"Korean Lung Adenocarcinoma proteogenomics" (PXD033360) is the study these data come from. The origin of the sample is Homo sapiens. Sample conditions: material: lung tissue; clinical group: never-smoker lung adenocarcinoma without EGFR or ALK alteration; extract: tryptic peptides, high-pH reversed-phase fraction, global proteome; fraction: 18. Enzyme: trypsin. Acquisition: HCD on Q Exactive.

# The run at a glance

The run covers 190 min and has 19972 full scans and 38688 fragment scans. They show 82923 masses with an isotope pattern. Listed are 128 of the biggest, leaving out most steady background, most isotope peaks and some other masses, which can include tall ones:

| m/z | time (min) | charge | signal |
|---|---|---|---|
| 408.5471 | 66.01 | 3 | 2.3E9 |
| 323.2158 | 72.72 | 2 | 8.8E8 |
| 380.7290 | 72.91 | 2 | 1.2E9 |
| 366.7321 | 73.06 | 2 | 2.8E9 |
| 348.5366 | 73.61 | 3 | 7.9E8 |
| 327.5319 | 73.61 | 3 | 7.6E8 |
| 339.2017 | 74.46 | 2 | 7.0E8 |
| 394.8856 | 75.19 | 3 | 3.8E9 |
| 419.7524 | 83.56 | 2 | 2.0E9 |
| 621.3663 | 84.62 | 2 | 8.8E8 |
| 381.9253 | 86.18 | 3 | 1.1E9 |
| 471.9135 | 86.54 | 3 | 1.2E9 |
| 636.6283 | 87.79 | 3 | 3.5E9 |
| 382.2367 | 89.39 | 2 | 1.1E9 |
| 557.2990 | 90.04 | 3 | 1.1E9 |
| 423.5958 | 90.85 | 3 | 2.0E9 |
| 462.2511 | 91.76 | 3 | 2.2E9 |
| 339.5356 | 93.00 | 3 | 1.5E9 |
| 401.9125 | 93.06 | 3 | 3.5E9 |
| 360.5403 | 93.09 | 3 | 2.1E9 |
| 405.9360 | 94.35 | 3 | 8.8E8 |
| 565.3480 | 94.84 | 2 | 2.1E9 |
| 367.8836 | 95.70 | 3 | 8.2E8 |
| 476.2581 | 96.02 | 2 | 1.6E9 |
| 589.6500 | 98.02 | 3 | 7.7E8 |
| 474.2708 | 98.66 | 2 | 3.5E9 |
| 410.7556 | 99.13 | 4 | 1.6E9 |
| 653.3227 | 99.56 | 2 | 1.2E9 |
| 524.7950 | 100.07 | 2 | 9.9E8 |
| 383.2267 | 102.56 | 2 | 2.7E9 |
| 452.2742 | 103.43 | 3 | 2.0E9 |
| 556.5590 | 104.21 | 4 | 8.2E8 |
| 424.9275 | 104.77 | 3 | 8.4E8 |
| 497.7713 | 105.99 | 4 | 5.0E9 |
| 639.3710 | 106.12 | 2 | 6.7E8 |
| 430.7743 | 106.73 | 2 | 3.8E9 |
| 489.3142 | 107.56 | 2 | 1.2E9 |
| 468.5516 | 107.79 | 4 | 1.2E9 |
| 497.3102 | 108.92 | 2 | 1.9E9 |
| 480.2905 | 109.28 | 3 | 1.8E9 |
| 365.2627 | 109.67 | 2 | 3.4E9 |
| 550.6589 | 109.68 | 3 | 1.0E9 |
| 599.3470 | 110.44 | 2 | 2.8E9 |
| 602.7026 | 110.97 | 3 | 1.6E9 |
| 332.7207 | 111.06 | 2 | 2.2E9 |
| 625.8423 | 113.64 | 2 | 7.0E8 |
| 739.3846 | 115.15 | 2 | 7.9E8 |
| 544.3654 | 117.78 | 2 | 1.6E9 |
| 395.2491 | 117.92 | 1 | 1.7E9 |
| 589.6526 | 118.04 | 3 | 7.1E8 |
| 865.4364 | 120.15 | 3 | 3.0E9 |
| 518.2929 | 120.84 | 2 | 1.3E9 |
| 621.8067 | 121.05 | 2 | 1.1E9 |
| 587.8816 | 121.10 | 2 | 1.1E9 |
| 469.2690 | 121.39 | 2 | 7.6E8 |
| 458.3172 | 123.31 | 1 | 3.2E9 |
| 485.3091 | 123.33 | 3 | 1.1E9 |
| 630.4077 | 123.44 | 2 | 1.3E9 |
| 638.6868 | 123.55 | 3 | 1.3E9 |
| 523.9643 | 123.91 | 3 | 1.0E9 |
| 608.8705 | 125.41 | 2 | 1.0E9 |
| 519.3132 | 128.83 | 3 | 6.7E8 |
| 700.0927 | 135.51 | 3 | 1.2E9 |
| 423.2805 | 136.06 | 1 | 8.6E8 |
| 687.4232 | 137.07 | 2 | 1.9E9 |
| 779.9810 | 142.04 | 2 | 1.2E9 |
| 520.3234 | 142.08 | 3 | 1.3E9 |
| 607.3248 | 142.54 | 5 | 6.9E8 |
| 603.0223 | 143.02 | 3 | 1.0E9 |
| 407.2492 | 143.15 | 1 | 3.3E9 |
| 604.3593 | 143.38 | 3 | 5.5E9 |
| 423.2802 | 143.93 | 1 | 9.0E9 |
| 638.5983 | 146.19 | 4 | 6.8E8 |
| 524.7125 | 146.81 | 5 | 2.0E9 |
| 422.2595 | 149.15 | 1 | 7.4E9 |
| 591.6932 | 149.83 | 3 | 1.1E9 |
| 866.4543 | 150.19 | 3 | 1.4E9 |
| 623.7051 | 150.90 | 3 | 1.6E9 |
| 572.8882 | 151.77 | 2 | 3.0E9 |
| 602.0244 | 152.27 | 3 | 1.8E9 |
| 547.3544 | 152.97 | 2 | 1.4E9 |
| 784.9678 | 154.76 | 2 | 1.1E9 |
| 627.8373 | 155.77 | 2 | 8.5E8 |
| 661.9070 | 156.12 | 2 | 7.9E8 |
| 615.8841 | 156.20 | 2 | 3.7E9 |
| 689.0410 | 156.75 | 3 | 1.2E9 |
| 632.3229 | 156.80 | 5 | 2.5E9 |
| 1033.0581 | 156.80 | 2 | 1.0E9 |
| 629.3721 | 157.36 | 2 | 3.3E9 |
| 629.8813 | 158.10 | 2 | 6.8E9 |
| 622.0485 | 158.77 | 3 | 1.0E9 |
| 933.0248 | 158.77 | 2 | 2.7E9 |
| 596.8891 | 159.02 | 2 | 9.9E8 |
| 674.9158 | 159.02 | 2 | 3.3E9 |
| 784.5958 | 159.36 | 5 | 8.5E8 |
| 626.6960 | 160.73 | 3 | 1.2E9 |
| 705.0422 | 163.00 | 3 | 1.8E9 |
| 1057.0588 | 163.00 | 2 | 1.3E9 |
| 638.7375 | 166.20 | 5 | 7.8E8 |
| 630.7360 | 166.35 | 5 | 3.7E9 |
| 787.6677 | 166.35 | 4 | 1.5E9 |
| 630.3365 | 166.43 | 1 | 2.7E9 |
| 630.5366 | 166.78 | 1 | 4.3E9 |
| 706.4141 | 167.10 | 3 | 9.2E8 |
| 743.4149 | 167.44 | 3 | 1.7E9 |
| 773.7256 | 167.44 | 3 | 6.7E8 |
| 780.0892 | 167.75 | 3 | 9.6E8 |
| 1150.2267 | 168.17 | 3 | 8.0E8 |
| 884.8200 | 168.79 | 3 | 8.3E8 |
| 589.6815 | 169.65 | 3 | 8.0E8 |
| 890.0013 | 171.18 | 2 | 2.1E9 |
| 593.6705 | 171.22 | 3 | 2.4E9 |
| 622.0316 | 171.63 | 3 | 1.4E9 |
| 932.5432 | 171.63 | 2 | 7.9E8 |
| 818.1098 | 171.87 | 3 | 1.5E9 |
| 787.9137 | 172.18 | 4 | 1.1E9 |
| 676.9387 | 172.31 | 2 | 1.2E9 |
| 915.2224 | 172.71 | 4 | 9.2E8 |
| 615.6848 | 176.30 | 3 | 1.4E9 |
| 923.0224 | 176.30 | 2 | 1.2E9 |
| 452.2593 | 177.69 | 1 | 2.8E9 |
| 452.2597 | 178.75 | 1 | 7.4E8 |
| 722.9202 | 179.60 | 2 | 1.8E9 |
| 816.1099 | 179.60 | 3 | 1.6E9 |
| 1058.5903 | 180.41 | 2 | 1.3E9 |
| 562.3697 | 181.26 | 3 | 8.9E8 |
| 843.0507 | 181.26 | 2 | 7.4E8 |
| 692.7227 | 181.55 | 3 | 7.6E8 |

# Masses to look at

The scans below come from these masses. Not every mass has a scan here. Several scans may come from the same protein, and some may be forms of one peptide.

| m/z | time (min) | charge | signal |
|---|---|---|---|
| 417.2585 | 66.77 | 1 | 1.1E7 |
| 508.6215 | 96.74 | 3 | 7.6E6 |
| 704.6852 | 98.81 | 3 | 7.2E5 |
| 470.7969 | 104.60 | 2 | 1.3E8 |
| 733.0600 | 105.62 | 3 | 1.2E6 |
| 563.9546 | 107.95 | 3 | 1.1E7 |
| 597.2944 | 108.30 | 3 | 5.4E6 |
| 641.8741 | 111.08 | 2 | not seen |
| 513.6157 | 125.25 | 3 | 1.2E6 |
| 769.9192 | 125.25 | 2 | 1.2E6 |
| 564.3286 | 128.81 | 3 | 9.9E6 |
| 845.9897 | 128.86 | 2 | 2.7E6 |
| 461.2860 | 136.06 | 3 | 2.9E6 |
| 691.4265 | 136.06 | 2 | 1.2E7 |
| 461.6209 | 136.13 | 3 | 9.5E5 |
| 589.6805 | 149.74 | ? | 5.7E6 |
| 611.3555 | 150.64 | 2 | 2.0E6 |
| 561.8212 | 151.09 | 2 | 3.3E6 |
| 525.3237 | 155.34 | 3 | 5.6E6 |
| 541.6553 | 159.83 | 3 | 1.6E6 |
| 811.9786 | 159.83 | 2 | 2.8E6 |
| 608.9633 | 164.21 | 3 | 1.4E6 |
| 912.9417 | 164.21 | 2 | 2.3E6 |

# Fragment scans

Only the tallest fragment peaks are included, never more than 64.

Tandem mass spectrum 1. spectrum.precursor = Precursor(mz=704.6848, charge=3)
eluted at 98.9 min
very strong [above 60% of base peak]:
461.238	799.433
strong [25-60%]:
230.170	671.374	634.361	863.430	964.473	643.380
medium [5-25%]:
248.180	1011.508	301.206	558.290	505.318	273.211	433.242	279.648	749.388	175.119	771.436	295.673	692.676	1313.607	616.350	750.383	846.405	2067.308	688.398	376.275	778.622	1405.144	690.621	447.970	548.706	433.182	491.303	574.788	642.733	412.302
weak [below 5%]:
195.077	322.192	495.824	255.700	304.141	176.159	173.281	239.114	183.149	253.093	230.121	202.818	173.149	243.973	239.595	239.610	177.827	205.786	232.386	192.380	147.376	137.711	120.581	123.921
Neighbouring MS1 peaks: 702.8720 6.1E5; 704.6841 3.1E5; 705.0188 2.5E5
Peptide candidates: {"(+229.16)-AC(+57.02)PLQPDHTNDEK(+229.16)E": "99%"}
From: PCNA-associated factor (PCLAF, Q15004)
Interpreted peaks: 461.238 -> b2, 799.433 -> b5, 230.170 -> intact tag, 671.374 -> b4, 634.361 -> y3, 863.430 -> y5, 964.473 -> y6, 643.380 -> a4, 1011.508 -> b7, 301.206 -> b1, 558.290 -> b3, 505.318 -> y2, 273.211 -> a1, 433.242 -> a2, 749.388 -> y4, 771.436 -> a5, 1313.607 -> y9, 616.350 -> y3-H2O, 846.405 -> y5-NH3, 574.788 -> b8++, 239.114 -> internal HT, 253.093 -> internal DH

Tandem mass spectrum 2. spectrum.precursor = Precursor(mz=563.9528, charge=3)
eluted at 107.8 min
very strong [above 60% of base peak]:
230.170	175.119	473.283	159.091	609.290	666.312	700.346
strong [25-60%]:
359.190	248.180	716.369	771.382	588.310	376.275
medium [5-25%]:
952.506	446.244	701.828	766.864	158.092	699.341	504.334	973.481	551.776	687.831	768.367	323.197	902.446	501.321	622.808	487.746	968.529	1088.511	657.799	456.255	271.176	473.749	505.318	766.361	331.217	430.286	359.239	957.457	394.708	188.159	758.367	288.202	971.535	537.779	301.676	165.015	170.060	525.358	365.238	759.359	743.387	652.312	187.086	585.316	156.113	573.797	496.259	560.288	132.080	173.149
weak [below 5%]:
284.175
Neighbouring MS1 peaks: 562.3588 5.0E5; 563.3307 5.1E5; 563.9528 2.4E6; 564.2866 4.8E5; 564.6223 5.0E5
Peptide candidates: {"(+229.16)-TDRDAWQDNALR": "99%"}
From: Microtubule-actin cross-linking factor 1, isoforms 1/2/3/4/5 (MACF1, Q9UPN3)
Interpreted peaks: 230.170 -> intact tag, 175.119 -> y1, 473.283 -> y4, 159.091 -> imm W, 609.290 -> b8++, 666.312 -> b9++, 700.346 -> b4-NH3, 359.190 -> b4++, 716.369 -> y6, 771.382 -> b5-NH3, 588.310 -> y5, 446.244 -> b2, 701.828 -> b10++, 158.092 -> y1-NH3, 699.341 -> y6-NH3, 973.481 -> y8, 551.776 -> b7++, 902.446 -> y7, 622.808 -> y10++, 487.746 -> b6++, 1088.511 -> y9, 657.799 -> b9-NH3++, 456.255 -> y4-NH3, 271.176 -> y2-NH3, 331.217 -> b1, 359.239 -> y3, 957.457 -> b6-NH3, 394.708 -> b5++, 758.367 -> b11++, 288.202 -> y2, 301.676 -> b3++, 585.316 -> b3-NH3

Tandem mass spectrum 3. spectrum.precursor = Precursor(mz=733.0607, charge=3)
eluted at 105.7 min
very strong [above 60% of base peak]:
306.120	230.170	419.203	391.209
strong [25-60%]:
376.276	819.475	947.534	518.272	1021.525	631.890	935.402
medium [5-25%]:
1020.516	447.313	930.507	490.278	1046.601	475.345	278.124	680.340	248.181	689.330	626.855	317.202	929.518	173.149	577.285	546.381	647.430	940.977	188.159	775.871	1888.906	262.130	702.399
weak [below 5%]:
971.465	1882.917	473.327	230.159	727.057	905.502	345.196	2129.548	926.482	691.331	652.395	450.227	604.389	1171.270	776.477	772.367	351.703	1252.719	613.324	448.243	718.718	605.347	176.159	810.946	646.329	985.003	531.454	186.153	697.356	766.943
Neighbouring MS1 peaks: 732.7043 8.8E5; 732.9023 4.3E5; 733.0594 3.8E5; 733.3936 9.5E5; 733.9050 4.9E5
Peptide candidates: {"(+229.16)-SMENEDK(+229.16)EETVAK(+229.16)": "99%"}
From: Microtubule-actin cross-linking factor 1, isoforms 1/2/3/4/5 (MACF1, Q9UPN3)
Interpreted peaks: 230.170 -> intact tag, 376.276 -> y1, 631.890 -> y7++, 935.402 -> b6, 447.313 -> y2, 317.202 -> b1, 577.285 -> b3, 546.381 -> y3, 647.430 -> y4, 775.871 -> b9++, 727.057 -> precursor-H2O+++, 691.331 -> b4, 776.477 -> y5, 448.243 -> b2, 810.946 -> y10++

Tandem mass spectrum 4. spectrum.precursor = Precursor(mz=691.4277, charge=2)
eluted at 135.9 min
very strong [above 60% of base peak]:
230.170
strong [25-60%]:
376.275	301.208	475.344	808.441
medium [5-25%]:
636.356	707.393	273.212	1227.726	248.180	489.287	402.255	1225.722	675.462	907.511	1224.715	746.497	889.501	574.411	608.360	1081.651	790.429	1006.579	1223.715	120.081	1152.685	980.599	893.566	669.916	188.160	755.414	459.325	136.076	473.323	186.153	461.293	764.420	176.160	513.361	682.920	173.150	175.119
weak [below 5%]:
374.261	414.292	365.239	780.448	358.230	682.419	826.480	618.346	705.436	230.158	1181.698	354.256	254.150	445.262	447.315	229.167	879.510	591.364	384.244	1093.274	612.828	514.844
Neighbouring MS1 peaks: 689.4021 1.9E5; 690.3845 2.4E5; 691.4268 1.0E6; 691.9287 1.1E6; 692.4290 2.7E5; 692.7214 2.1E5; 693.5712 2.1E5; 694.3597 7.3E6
Peptide candidates: {"(+229.16)-ATSFATVVK(+229.16)": "99%"}
From: Microtubule-actin cross-linking factor 1, isoforms 1/2/3/4/5 (MACF1, Q9UPN3)
Interpreted peaks: 230.170 -> intact tag, 376.275 -> y1, 301.208 -> b1, 475.344 -> y2, 808.441 -> b6, 636.356 -> b4, 707.393 -> b5, 273.212 -> a1, 489.287 -> b3, 402.255 -> b2, 675.462 -> y4, 907.511 -> b7, 746.497 -> y5, 889.501 -> b7-H2O, 574.411 -> y3, 608.360 -> a4, 1081.651 -> y8, 790.429 -> b6-H2O, 1006.579 -> b8, 120.081 -> imm F, 980.599 -> y7, 893.566 -> y6, 461.293 -> a3, 682.920 -> precursor-NH3++, 374.261 -> a2, 365.239 -> y5-NH3++, 780.448 -> a6, 682.419 -> precursor-H2O++, 618.346 -> b4-H2O, 879.510 -> a7, 384.244 -> b2-H2O

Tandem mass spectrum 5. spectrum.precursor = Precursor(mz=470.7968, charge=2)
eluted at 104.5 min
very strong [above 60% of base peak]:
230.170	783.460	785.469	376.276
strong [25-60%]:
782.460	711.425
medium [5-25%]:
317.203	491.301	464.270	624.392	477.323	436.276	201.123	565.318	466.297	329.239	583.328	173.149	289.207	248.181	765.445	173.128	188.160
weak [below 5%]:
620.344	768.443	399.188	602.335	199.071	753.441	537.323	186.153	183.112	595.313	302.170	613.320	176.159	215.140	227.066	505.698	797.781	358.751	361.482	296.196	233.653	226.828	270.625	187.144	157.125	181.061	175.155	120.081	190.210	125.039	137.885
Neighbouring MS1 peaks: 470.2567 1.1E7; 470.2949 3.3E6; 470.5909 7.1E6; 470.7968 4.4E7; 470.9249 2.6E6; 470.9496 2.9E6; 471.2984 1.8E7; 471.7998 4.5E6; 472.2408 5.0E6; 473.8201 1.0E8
Peptide candidates: unidentified

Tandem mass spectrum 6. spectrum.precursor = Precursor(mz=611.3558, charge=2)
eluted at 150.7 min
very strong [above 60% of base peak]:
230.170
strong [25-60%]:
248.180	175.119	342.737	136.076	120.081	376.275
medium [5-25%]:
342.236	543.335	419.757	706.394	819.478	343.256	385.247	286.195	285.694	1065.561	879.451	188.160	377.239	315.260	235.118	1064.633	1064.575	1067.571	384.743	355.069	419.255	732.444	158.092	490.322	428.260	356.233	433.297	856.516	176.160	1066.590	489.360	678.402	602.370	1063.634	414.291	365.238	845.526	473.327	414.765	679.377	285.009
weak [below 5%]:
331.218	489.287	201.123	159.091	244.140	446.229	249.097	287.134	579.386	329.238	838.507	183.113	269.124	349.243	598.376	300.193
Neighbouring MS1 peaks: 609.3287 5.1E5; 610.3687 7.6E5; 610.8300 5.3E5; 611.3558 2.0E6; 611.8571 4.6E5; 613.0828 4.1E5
Peptide candidates: {"(+229.16)-LAEYLVER": "95%"}
From: Neuron navigator 1 (NAV1, Q8NEY1)
Interpreted peaks: 230.170 -> intact tag, 175.119 -> y1, 136.076 -> imm Y, 543.335 -> b3, 706.394 -> b4, 819.478 -> b5, 343.256 -> b1, 879.451 -> y7, 315.260 -> a1, 158.092 -> y1-NH3, 678.402 -> a4, 414.291 -> b2, 679.377 -> y5, 287.134 -> y2-NH3

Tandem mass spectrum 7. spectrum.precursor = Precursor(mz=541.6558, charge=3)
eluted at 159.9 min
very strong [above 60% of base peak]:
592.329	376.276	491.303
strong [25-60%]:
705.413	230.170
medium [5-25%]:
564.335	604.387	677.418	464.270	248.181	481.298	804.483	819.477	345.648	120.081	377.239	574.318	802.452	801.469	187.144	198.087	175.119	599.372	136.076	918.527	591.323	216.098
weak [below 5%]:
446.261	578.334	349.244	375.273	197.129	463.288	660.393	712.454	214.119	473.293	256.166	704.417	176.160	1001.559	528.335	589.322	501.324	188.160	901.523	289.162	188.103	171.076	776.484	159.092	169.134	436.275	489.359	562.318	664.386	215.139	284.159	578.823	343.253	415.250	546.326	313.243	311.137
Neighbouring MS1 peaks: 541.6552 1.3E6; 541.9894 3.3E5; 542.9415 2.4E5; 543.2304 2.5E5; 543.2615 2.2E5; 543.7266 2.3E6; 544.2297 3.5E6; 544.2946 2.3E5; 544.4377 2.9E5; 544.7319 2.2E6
Peptide candidates: {"(+229.16)-FSQIVNTLDK(+229.16)": "99%"}
From: Ephrin type-B receptor 3 (EPHB3, P54753)
Interpreted peaks: 592.329 -> b3, 376.276 -> y1, 491.303 -> y2, 705.413 -> b4, 230.170 -> intact tag, 564.335 -> a3, 604.387 -> y3, 677.418 -> a4, 464.270 -> b2, 804.483 -> b5, 819.477 -> y5, 120.081 -> imm F, 377.239 -> b1, 574.318 -> b3-H2O, 802.452 -> y5-NH3, 801.469 -> y5-H2O, 187.144 -> internal TL-CO, 198.087 -> internal SQ-H2O, 918.527 -> b6, 216.098 -> internal SQ, 446.261 -> b2-H2O, 349.244 -> a1, 197.129 -> internal TL-H2O, 214.119 -> internal VN, 473.293 -> y2-H2O, 1001.559 -> b7-H2O, 901.523 -> y6-NH3, 188.103 -> internal SQ-CO, 776.484 -> a5, 436.275 -> a2, 215.139 -> internal TL

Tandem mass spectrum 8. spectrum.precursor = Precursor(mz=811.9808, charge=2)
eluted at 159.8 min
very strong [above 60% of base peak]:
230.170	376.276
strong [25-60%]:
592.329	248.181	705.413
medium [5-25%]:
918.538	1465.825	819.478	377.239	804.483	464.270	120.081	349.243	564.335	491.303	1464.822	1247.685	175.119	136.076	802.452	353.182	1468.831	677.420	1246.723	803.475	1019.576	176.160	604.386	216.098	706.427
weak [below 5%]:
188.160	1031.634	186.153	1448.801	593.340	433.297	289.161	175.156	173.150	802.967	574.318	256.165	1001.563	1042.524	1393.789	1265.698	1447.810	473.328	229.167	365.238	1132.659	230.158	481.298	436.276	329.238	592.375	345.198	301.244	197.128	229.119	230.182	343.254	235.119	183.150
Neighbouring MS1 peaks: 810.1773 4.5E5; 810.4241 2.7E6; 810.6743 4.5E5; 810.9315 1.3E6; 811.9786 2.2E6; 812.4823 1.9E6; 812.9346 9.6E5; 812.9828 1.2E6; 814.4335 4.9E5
The same neutral mass as scan 7, in a different charge state and at about the same time. Shared peaks include that scan's b2, b3, b4, b5, y1, y2, y3 and y5.
Peptide candidates: {"(+229.16)-FSQIVNTLDK(+229.16)": "99%"}
From: Ephrin type-B receptor 3 (EPHB3, P54753)
Interpreted peaks: 230.170 -> intact tag, 376.276 -> y1, 592.329 -> b3, 705.413 -> b4, 819.478 -> y5, 377.239 -> b1, 804.483 -> b5, 464.270 -> b2, 120.081 -> imm F, 349.243 -> a1, 564.335 -> a3, 491.303 -> y2, 1247.685 -> b9, 802.452 -> y5-NH3, 677.420 -> a4, 1246.723 -> y9, 803.475 -> precursor-H2O++ iso1, 1019.576 -> b7, 604.386 -> y3, 216.098 -> internal SQ, 1031.634 -> y7, 802.967 -> precursor-H2O++, 574.318 -> b3-H2O, 1001.563 -> b7-H2O, 1132.659 -> b8, 436.276 -> a2, 229.119 -> internal LD

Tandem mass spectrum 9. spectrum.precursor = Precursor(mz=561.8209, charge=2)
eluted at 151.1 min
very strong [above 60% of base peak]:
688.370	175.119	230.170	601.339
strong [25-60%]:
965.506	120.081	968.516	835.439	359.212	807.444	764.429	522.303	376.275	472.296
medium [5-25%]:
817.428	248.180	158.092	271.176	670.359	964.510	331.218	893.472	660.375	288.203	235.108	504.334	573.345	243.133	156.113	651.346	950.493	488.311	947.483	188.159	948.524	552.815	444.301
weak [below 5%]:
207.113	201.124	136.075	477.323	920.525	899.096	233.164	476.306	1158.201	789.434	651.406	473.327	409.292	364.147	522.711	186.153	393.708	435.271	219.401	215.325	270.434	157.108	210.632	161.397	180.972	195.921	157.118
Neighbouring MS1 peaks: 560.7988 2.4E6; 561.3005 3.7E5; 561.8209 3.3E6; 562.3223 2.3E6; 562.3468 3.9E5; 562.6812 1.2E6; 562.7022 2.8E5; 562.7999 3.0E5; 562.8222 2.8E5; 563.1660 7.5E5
Peptide candidates: {"(+229.16)-ELESFLR": "99%"}
From: Microtubule-actin cross-linking factor 1, isoforms 1/2/3/4/5 (MACF1, Q9UPN3)
Interpreted peaks: 688.370 -> b4, 175.119 -> y1, 230.170 -> intact tag, 601.339 -> b3, 120.081 -> imm F, 835.439 -> b5, 359.212 -> b1, 807.444 -> a5, 764.429 -> y6, 522.303 -> y4, 472.296 -> b2, 817.428 -> b5-H2O, 158.092 -> y1-NH3, 271.176 -> y2-NH3, 670.359 -> b4-H2O, 331.218 -> a1, 660.375 -> a4, 288.203 -> y2, 235.108 -> internal SF, 573.345 -> a3, 243.133 -> internal LE, 651.346 -> y5, 948.524 -> b6, 552.815 -> precursor-H2O++, 444.301 -> a2, 207.113 -> internal SF-CO, 920.525 -> a6, 364.147 -> internal ESF, 435.271 -> y3, 157.108 -> y1-H2O

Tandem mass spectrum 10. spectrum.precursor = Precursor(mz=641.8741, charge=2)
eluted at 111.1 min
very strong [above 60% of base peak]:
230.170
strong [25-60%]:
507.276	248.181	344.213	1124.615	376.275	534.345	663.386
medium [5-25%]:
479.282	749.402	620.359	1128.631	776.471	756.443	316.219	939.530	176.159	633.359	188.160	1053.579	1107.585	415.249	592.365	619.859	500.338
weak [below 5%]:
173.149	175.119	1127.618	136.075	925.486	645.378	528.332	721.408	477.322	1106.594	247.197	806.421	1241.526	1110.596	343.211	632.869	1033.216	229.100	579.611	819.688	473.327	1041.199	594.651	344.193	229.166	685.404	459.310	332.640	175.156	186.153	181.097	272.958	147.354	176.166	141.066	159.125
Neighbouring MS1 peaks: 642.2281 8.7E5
Peptide candidates: {"(+229.16)-NYIEGTK(+229.16)": "99%"}
From: Cytosolic non-specific dipeptidase (CNDP2, Q96KP4) (or a close relative)
Interpreted peaks: 230.170 -> intact tag, 507.276 -> b2, 344.213 -> b1, 376.275 -> y1, 534.345 -> y3, 663.386 -> y4, 479.282 -> a2, 749.402 -> b4, 620.359 -> b3, 776.471 -> y5, 316.219 -> a1, 939.530 -> y6, 633.359 -> precursor-NH3++, 592.365 -> a3, 136.075 -> imm Y, 645.378 -> y4-H2O, 721.408 -> a4, 477.322 -> y2, 806.421 -> b5, 632.869 -> precursor-H2O++, 459.310 -> y2-H2O

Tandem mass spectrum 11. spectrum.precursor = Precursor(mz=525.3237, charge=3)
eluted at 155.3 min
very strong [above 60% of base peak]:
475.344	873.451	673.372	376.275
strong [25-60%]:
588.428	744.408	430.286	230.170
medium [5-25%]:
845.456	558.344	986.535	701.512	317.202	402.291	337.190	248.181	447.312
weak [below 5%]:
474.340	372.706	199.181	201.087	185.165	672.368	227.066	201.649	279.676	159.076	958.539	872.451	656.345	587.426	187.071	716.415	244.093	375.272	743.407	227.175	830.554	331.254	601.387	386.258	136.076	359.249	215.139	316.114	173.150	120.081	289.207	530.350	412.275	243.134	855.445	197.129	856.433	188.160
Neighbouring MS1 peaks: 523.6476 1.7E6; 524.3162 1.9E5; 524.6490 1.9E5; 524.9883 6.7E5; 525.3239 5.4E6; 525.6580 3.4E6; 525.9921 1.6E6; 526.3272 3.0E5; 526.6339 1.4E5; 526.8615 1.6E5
Peptide candidates: {"(+229.16)-SIQDAELLVK(+229.16)": "99%"}
From: Microtubule-actin cross-linking factor 1, isoforms 1/2/3/4/5 (MACF1, Q9UPN3)
Interpreted peaks: 475.344 -> y2, 873.451 -> b6, 673.372 -> b4, 376.275 -> y1, 588.428 -> y3, 744.408 -> b5, 430.286 -> b2, 230.170 -> intact tag, 845.456 -> a6, 558.344 -> b3, 986.535 -> b7, 701.512 -> y4, 317.202 -> b1, 402.291 -> a2, 199.181 -> internal LL-CO, 201.087 -> internal AE, 159.076 -> internal DA-CO, 958.539 -> a7, 656.345 -> b4-NH3, 187.071 -> internal DA, 716.415 -> a5, 244.093 -> internal QD, 227.175 -> internal LL, 830.554 -> y5, 359.249 -> y1-NH3, 215.139 -> internal EL-CO, 316.114 -> internal DAE, 289.207 -> a1, 530.350 -> a3, 412.275 -> b2-H2O, 243.134 -> internal EL, 855.445 -> b6-H2O

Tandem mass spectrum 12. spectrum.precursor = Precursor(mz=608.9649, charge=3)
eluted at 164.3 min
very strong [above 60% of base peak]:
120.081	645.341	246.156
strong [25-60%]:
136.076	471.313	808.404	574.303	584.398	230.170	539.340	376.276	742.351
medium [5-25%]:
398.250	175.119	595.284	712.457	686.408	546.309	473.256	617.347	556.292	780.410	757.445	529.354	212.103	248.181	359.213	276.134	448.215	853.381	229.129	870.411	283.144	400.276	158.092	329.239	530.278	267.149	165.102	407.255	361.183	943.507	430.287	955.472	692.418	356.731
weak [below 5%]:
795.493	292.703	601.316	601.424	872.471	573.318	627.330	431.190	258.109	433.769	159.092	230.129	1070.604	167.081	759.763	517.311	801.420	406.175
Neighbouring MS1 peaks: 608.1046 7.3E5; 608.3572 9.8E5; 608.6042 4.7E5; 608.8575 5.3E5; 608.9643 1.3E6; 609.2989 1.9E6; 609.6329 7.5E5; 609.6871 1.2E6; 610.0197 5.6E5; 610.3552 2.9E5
Peptide candidates: {"(+229.16)-ENTAYFQFFSDAR": "99%"}
From: Microtubule-actin cross-linking factor 1, isoforms 1/2/3/4/5 (MACF1, Q9UPN3)
Interpreted peaks: 120.081 -> imm F, 645.341 -> b4, 246.156 -> y2, 136.076 -> imm Y, 808.404 -> b5, 574.303 -> b3, 230.170 -> intact tag, 742.351 -> y6, 175.119 -> y1, 595.284 -> y5, 546.309 -> a3, 473.256 -> b2, 617.347 -> a4, 556.292 -> b3-H2O, 780.410 -> a5, 359.213 -> b1, 276.134 -> internal FQ, 448.215 -> y4, 853.381 -> y7-NH3, 229.129 -> y2-NH3, 870.411 -> y7, 158.092 -> y1-NH3, 361.183 -> y3, 955.472 -> b6, 627.330 -> b4-H2O, 431.190 -> y4-NH3
Likely also present: (+229.16)-VAALQTAADAFYK(+229.16) (3+, m/z 609.68): 376.276 -> y1, 400.276 -> b2, 471.313 -> b3, 539.340 -> y2, 584.398 -> b4, 686.408 -> y3, 712.457 -> b5, 757.445 -> y4, 872.471 -> y5, 943.507 -> y6, 1070.604 -> b9

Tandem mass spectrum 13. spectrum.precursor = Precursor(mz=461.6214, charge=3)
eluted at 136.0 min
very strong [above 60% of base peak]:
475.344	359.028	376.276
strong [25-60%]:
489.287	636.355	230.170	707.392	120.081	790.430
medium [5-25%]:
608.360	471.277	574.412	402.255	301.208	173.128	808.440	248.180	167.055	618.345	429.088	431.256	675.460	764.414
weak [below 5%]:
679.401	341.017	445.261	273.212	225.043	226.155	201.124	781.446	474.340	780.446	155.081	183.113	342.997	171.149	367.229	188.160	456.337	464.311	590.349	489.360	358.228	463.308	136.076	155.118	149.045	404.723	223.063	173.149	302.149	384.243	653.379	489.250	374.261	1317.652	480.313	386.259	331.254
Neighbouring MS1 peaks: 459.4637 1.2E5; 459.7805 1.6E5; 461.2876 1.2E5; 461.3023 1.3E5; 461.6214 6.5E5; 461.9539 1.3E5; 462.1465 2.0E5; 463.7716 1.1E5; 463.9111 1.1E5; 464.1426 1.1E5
Peptide candidates: {"(+229.16)-ATSFATVVK(+229.16) via the M+1 peak": "99%"}
From: Microtubule-actin cross-linking factor 1, isoforms 1/2/3/4/5 (MACF1, Q9UPN3)
Interpreted peaks: 475.344 -> y2, 376.276 -> y1, 489.287 -> b3, 636.355 -> b4, 230.170 -> intact tag, 707.392 -> b5, 120.081 -> imm F, 790.430 -> b6-H2O, 608.360 -> a4, 471.277 -> b3-H2O, 574.412 -> y3, 402.255 -> b2, 301.208 -> b1, 173.128 -> internal TV-CO, 808.440 -> b6, 618.345 -> b4-H2O, 675.460 -> y4, 679.401 -> a5, 273.212 -> a1, 201.124 -> internal TV, 781.446 -> a6 iso1, 780.446 -> a6, 183.113 -> internal TV-H2O, 384.243 -> b2-H2O, 374.261 -> a2

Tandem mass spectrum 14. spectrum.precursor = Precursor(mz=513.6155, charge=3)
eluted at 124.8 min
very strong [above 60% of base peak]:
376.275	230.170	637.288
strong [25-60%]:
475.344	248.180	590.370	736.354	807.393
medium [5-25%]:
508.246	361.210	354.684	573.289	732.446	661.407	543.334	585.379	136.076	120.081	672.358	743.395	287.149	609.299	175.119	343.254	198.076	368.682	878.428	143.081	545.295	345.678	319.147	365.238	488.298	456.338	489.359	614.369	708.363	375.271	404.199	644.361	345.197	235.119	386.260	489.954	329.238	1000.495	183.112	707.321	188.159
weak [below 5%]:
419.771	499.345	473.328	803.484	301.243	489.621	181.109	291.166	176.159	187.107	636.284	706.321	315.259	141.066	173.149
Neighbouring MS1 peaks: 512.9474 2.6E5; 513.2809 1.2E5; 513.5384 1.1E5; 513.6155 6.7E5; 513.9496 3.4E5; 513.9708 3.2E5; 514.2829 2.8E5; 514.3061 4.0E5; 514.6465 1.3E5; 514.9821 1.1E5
Peptide candidates: {"(+229.16)-MM(+15.99)EVAAADVK(+229.16)": "98%"}
From: Cytosolic non-specific dipeptidase (CNDP2, Q96KP4)
Interpreted peaks: 376.275 -> y1, 230.170 -> intact tag, 637.288 -> b3, 475.344 -> y2, 590.370 -> y3, 736.354 -> b4, 807.393 -> b5, 508.246 -> b2, 361.210 -> b1, 573.289 -> b3-CH4SO, 732.446 -> y5, 661.407 -> y4, 672.358 -> b4-CH4SO, 743.395 -> b5-CH4SO, 609.299 -> a3, 878.428 -> b6, 143.081 -> internal AA, 708.363 -> a4, 1000.495 -> b8-CH4SO, 803.484 -> y6

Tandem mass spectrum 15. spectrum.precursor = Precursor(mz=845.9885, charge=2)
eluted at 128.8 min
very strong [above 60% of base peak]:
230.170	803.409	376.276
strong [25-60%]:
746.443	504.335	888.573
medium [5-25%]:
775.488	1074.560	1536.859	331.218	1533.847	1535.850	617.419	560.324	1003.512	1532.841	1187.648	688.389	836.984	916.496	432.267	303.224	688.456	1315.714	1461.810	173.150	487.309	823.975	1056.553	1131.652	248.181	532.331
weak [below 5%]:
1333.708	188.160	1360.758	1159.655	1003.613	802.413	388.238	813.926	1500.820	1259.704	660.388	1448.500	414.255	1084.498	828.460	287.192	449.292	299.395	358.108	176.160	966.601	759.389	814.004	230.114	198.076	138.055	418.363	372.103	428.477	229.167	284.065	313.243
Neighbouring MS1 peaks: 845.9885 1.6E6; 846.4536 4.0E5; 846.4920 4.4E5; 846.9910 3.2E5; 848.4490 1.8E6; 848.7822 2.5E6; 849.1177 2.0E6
Peptide candidates: {"(+229.16)-TTQQDLSALQK(+229.16)": "99%"}
From: Microtubule-actin cross-linking factor 1, isoforms 1/2/3/4/5 (MACF1, Q9UPN3)
Interpreted peaks: 230.170 -> intact tag, 803.409 -> b5, 376.276 -> y1, 504.335 -> y2, 888.573 -> y6, 775.488 -> y5, 1074.560 -> b8, 331.218 -> b1, 617.419 -> y3, 560.324 -> b3, 1187.648 -> b9, 688.389 -> b4, 836.984 -> precursor-H2O++, 916.496 -> b6, 432.267 -> b2, 303.224 -> a1, 688.456 -> y4, 1315.714 -> b10, 487.309 -> y2-NH3, 1056.553 -> b8-H2O, 1131.652 -> y8, 532.331 -> a3, 1360.758 -> y10, 1159.655 -> a9, 1259.704 -> y9, 660.388 -> a4, 414.255 -> b2-H2O, 230.114 -> internal TQ

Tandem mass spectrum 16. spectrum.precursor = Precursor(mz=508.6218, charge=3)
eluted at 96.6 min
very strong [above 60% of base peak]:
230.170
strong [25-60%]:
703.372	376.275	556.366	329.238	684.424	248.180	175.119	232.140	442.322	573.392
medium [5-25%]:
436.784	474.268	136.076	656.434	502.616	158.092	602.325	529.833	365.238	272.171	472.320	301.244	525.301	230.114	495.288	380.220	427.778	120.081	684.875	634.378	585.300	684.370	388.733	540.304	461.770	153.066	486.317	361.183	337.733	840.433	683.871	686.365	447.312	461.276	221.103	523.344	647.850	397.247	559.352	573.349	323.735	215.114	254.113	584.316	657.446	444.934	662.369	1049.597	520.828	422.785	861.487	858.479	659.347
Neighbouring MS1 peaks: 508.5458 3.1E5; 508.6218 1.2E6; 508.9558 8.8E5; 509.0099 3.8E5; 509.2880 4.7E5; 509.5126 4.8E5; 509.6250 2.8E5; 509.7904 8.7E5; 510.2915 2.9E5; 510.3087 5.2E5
Peptide candidates: {"(+229.16)-VLNQHTQLEGR": "99%"}
From: Microtubule-actin cross-linking factor 1, isoforms 1/2/3/4/5 (MACF1, Q9UPN3)
Interpreted peaks: 230.170 -> intact tag, 703.372 -> y6, 556.366 -> b3, 329.238 -> b1, 684.424 -> b4, 175.119 -> y1, 232.140 -> y2, 442.322 -> b2, 474.268 -> y4, 502.616 -> precursor-H2O+++, 158.092 -> y1-NH3, 602.325 -> y5, 301.244 -> a1, 585.300 -> y5-NH3, 461.770 -> b6++, 361.183 -> y3, 840.433 -> y7, 215.114 -> y2-NH3, 584.316 -> y5-H2O

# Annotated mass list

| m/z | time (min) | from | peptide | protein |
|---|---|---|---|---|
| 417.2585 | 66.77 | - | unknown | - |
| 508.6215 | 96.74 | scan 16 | (+229.16)-VLNQHTQLEGR | MACF1 |
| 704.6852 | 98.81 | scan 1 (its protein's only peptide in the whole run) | (+229.16)-AC(+57.02)PLQPDHTNDEK(+229.16)E | PCLAF (rests on one peptide) |
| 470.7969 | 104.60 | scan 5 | unknown | - |
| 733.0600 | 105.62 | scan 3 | (+229.16)-SMENEDK(+229.16)EETVAK(+229.16) | MACF1 |
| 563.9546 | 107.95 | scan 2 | (+229.16)-TDRDAWQDNALR | MACF1 |
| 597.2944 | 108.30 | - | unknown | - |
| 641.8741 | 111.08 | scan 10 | (+229.16)-NYIEGTK(+229.16) | CNDP2 (or a close relative) |
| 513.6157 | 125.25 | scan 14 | (+229.16)-MM(+15.99)EVAAADVK(+229.16) | CNDP2 |
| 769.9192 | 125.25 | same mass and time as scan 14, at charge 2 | (+229.16)-MM(+15.99)EVAAADVK(+229.16) | CNDP2 |
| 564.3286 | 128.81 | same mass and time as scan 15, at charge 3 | (+229.16)-TTQQDLSALQK(+229.16) | MACF1 |
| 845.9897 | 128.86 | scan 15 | (+229.16)-TTQQDLSALQK(+229.16) | MACF1 |
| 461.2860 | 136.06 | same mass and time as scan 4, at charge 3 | (+229.16)-ATSFATVVK(+229.16) | MACF1 |
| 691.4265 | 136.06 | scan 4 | (+229.16)-ATSFATVVK(+229.16) | MACF1 |
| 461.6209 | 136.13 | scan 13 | (+229.16)-ATSFATVVK(+229.16) via the M+1 peak | MACF1 |
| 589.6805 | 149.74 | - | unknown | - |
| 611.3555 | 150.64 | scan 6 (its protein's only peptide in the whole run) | (+229.16)-LAEYLVER | NAV1 (rests on one peptide) |
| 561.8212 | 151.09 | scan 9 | (+229.16)-ELESFLR | MACF1 |
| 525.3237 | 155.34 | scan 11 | (+229.16)-SIQDAELLVK(+229.16) | MACF1 |
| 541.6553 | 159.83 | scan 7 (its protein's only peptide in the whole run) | (+229.16)-FSQIVNTLDK(+229.16) | EPHB3 (rests on one peptide) |
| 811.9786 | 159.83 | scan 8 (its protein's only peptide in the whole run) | (+229.16)-FSQIVNTLDK(+229.16) | EPHB3 (rests on one peptide) |
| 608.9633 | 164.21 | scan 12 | (+229.16)-ENTAYFQFFSDAR | MACF1 |
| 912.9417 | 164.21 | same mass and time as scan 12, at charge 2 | (+229.16)-ENTAYFQFFSDAR | MACF1 |

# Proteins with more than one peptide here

- Scans 2, 3, 4, 9, 11, 12, 13, 15 and 16: 8 peptides of Microtubule-actin cross-linking factor 1, isoforms 1/2/3/4/5 (MACF1, Q9UPN3). These scans cover residues 784-803, 1035-1047, 1079-1090, 1165-1174, 3485-3495, 3644-3654 and 3670-3678 of its 7388 residues.
- Scans 10 and 14: 2 peptides of Cytosolic non-specific dipeptidase (CNDP2, Q96KP4). These scans cover residues 44-53 and 455-461 of its 475 residues. 1 of the peptides could also come from a close relative.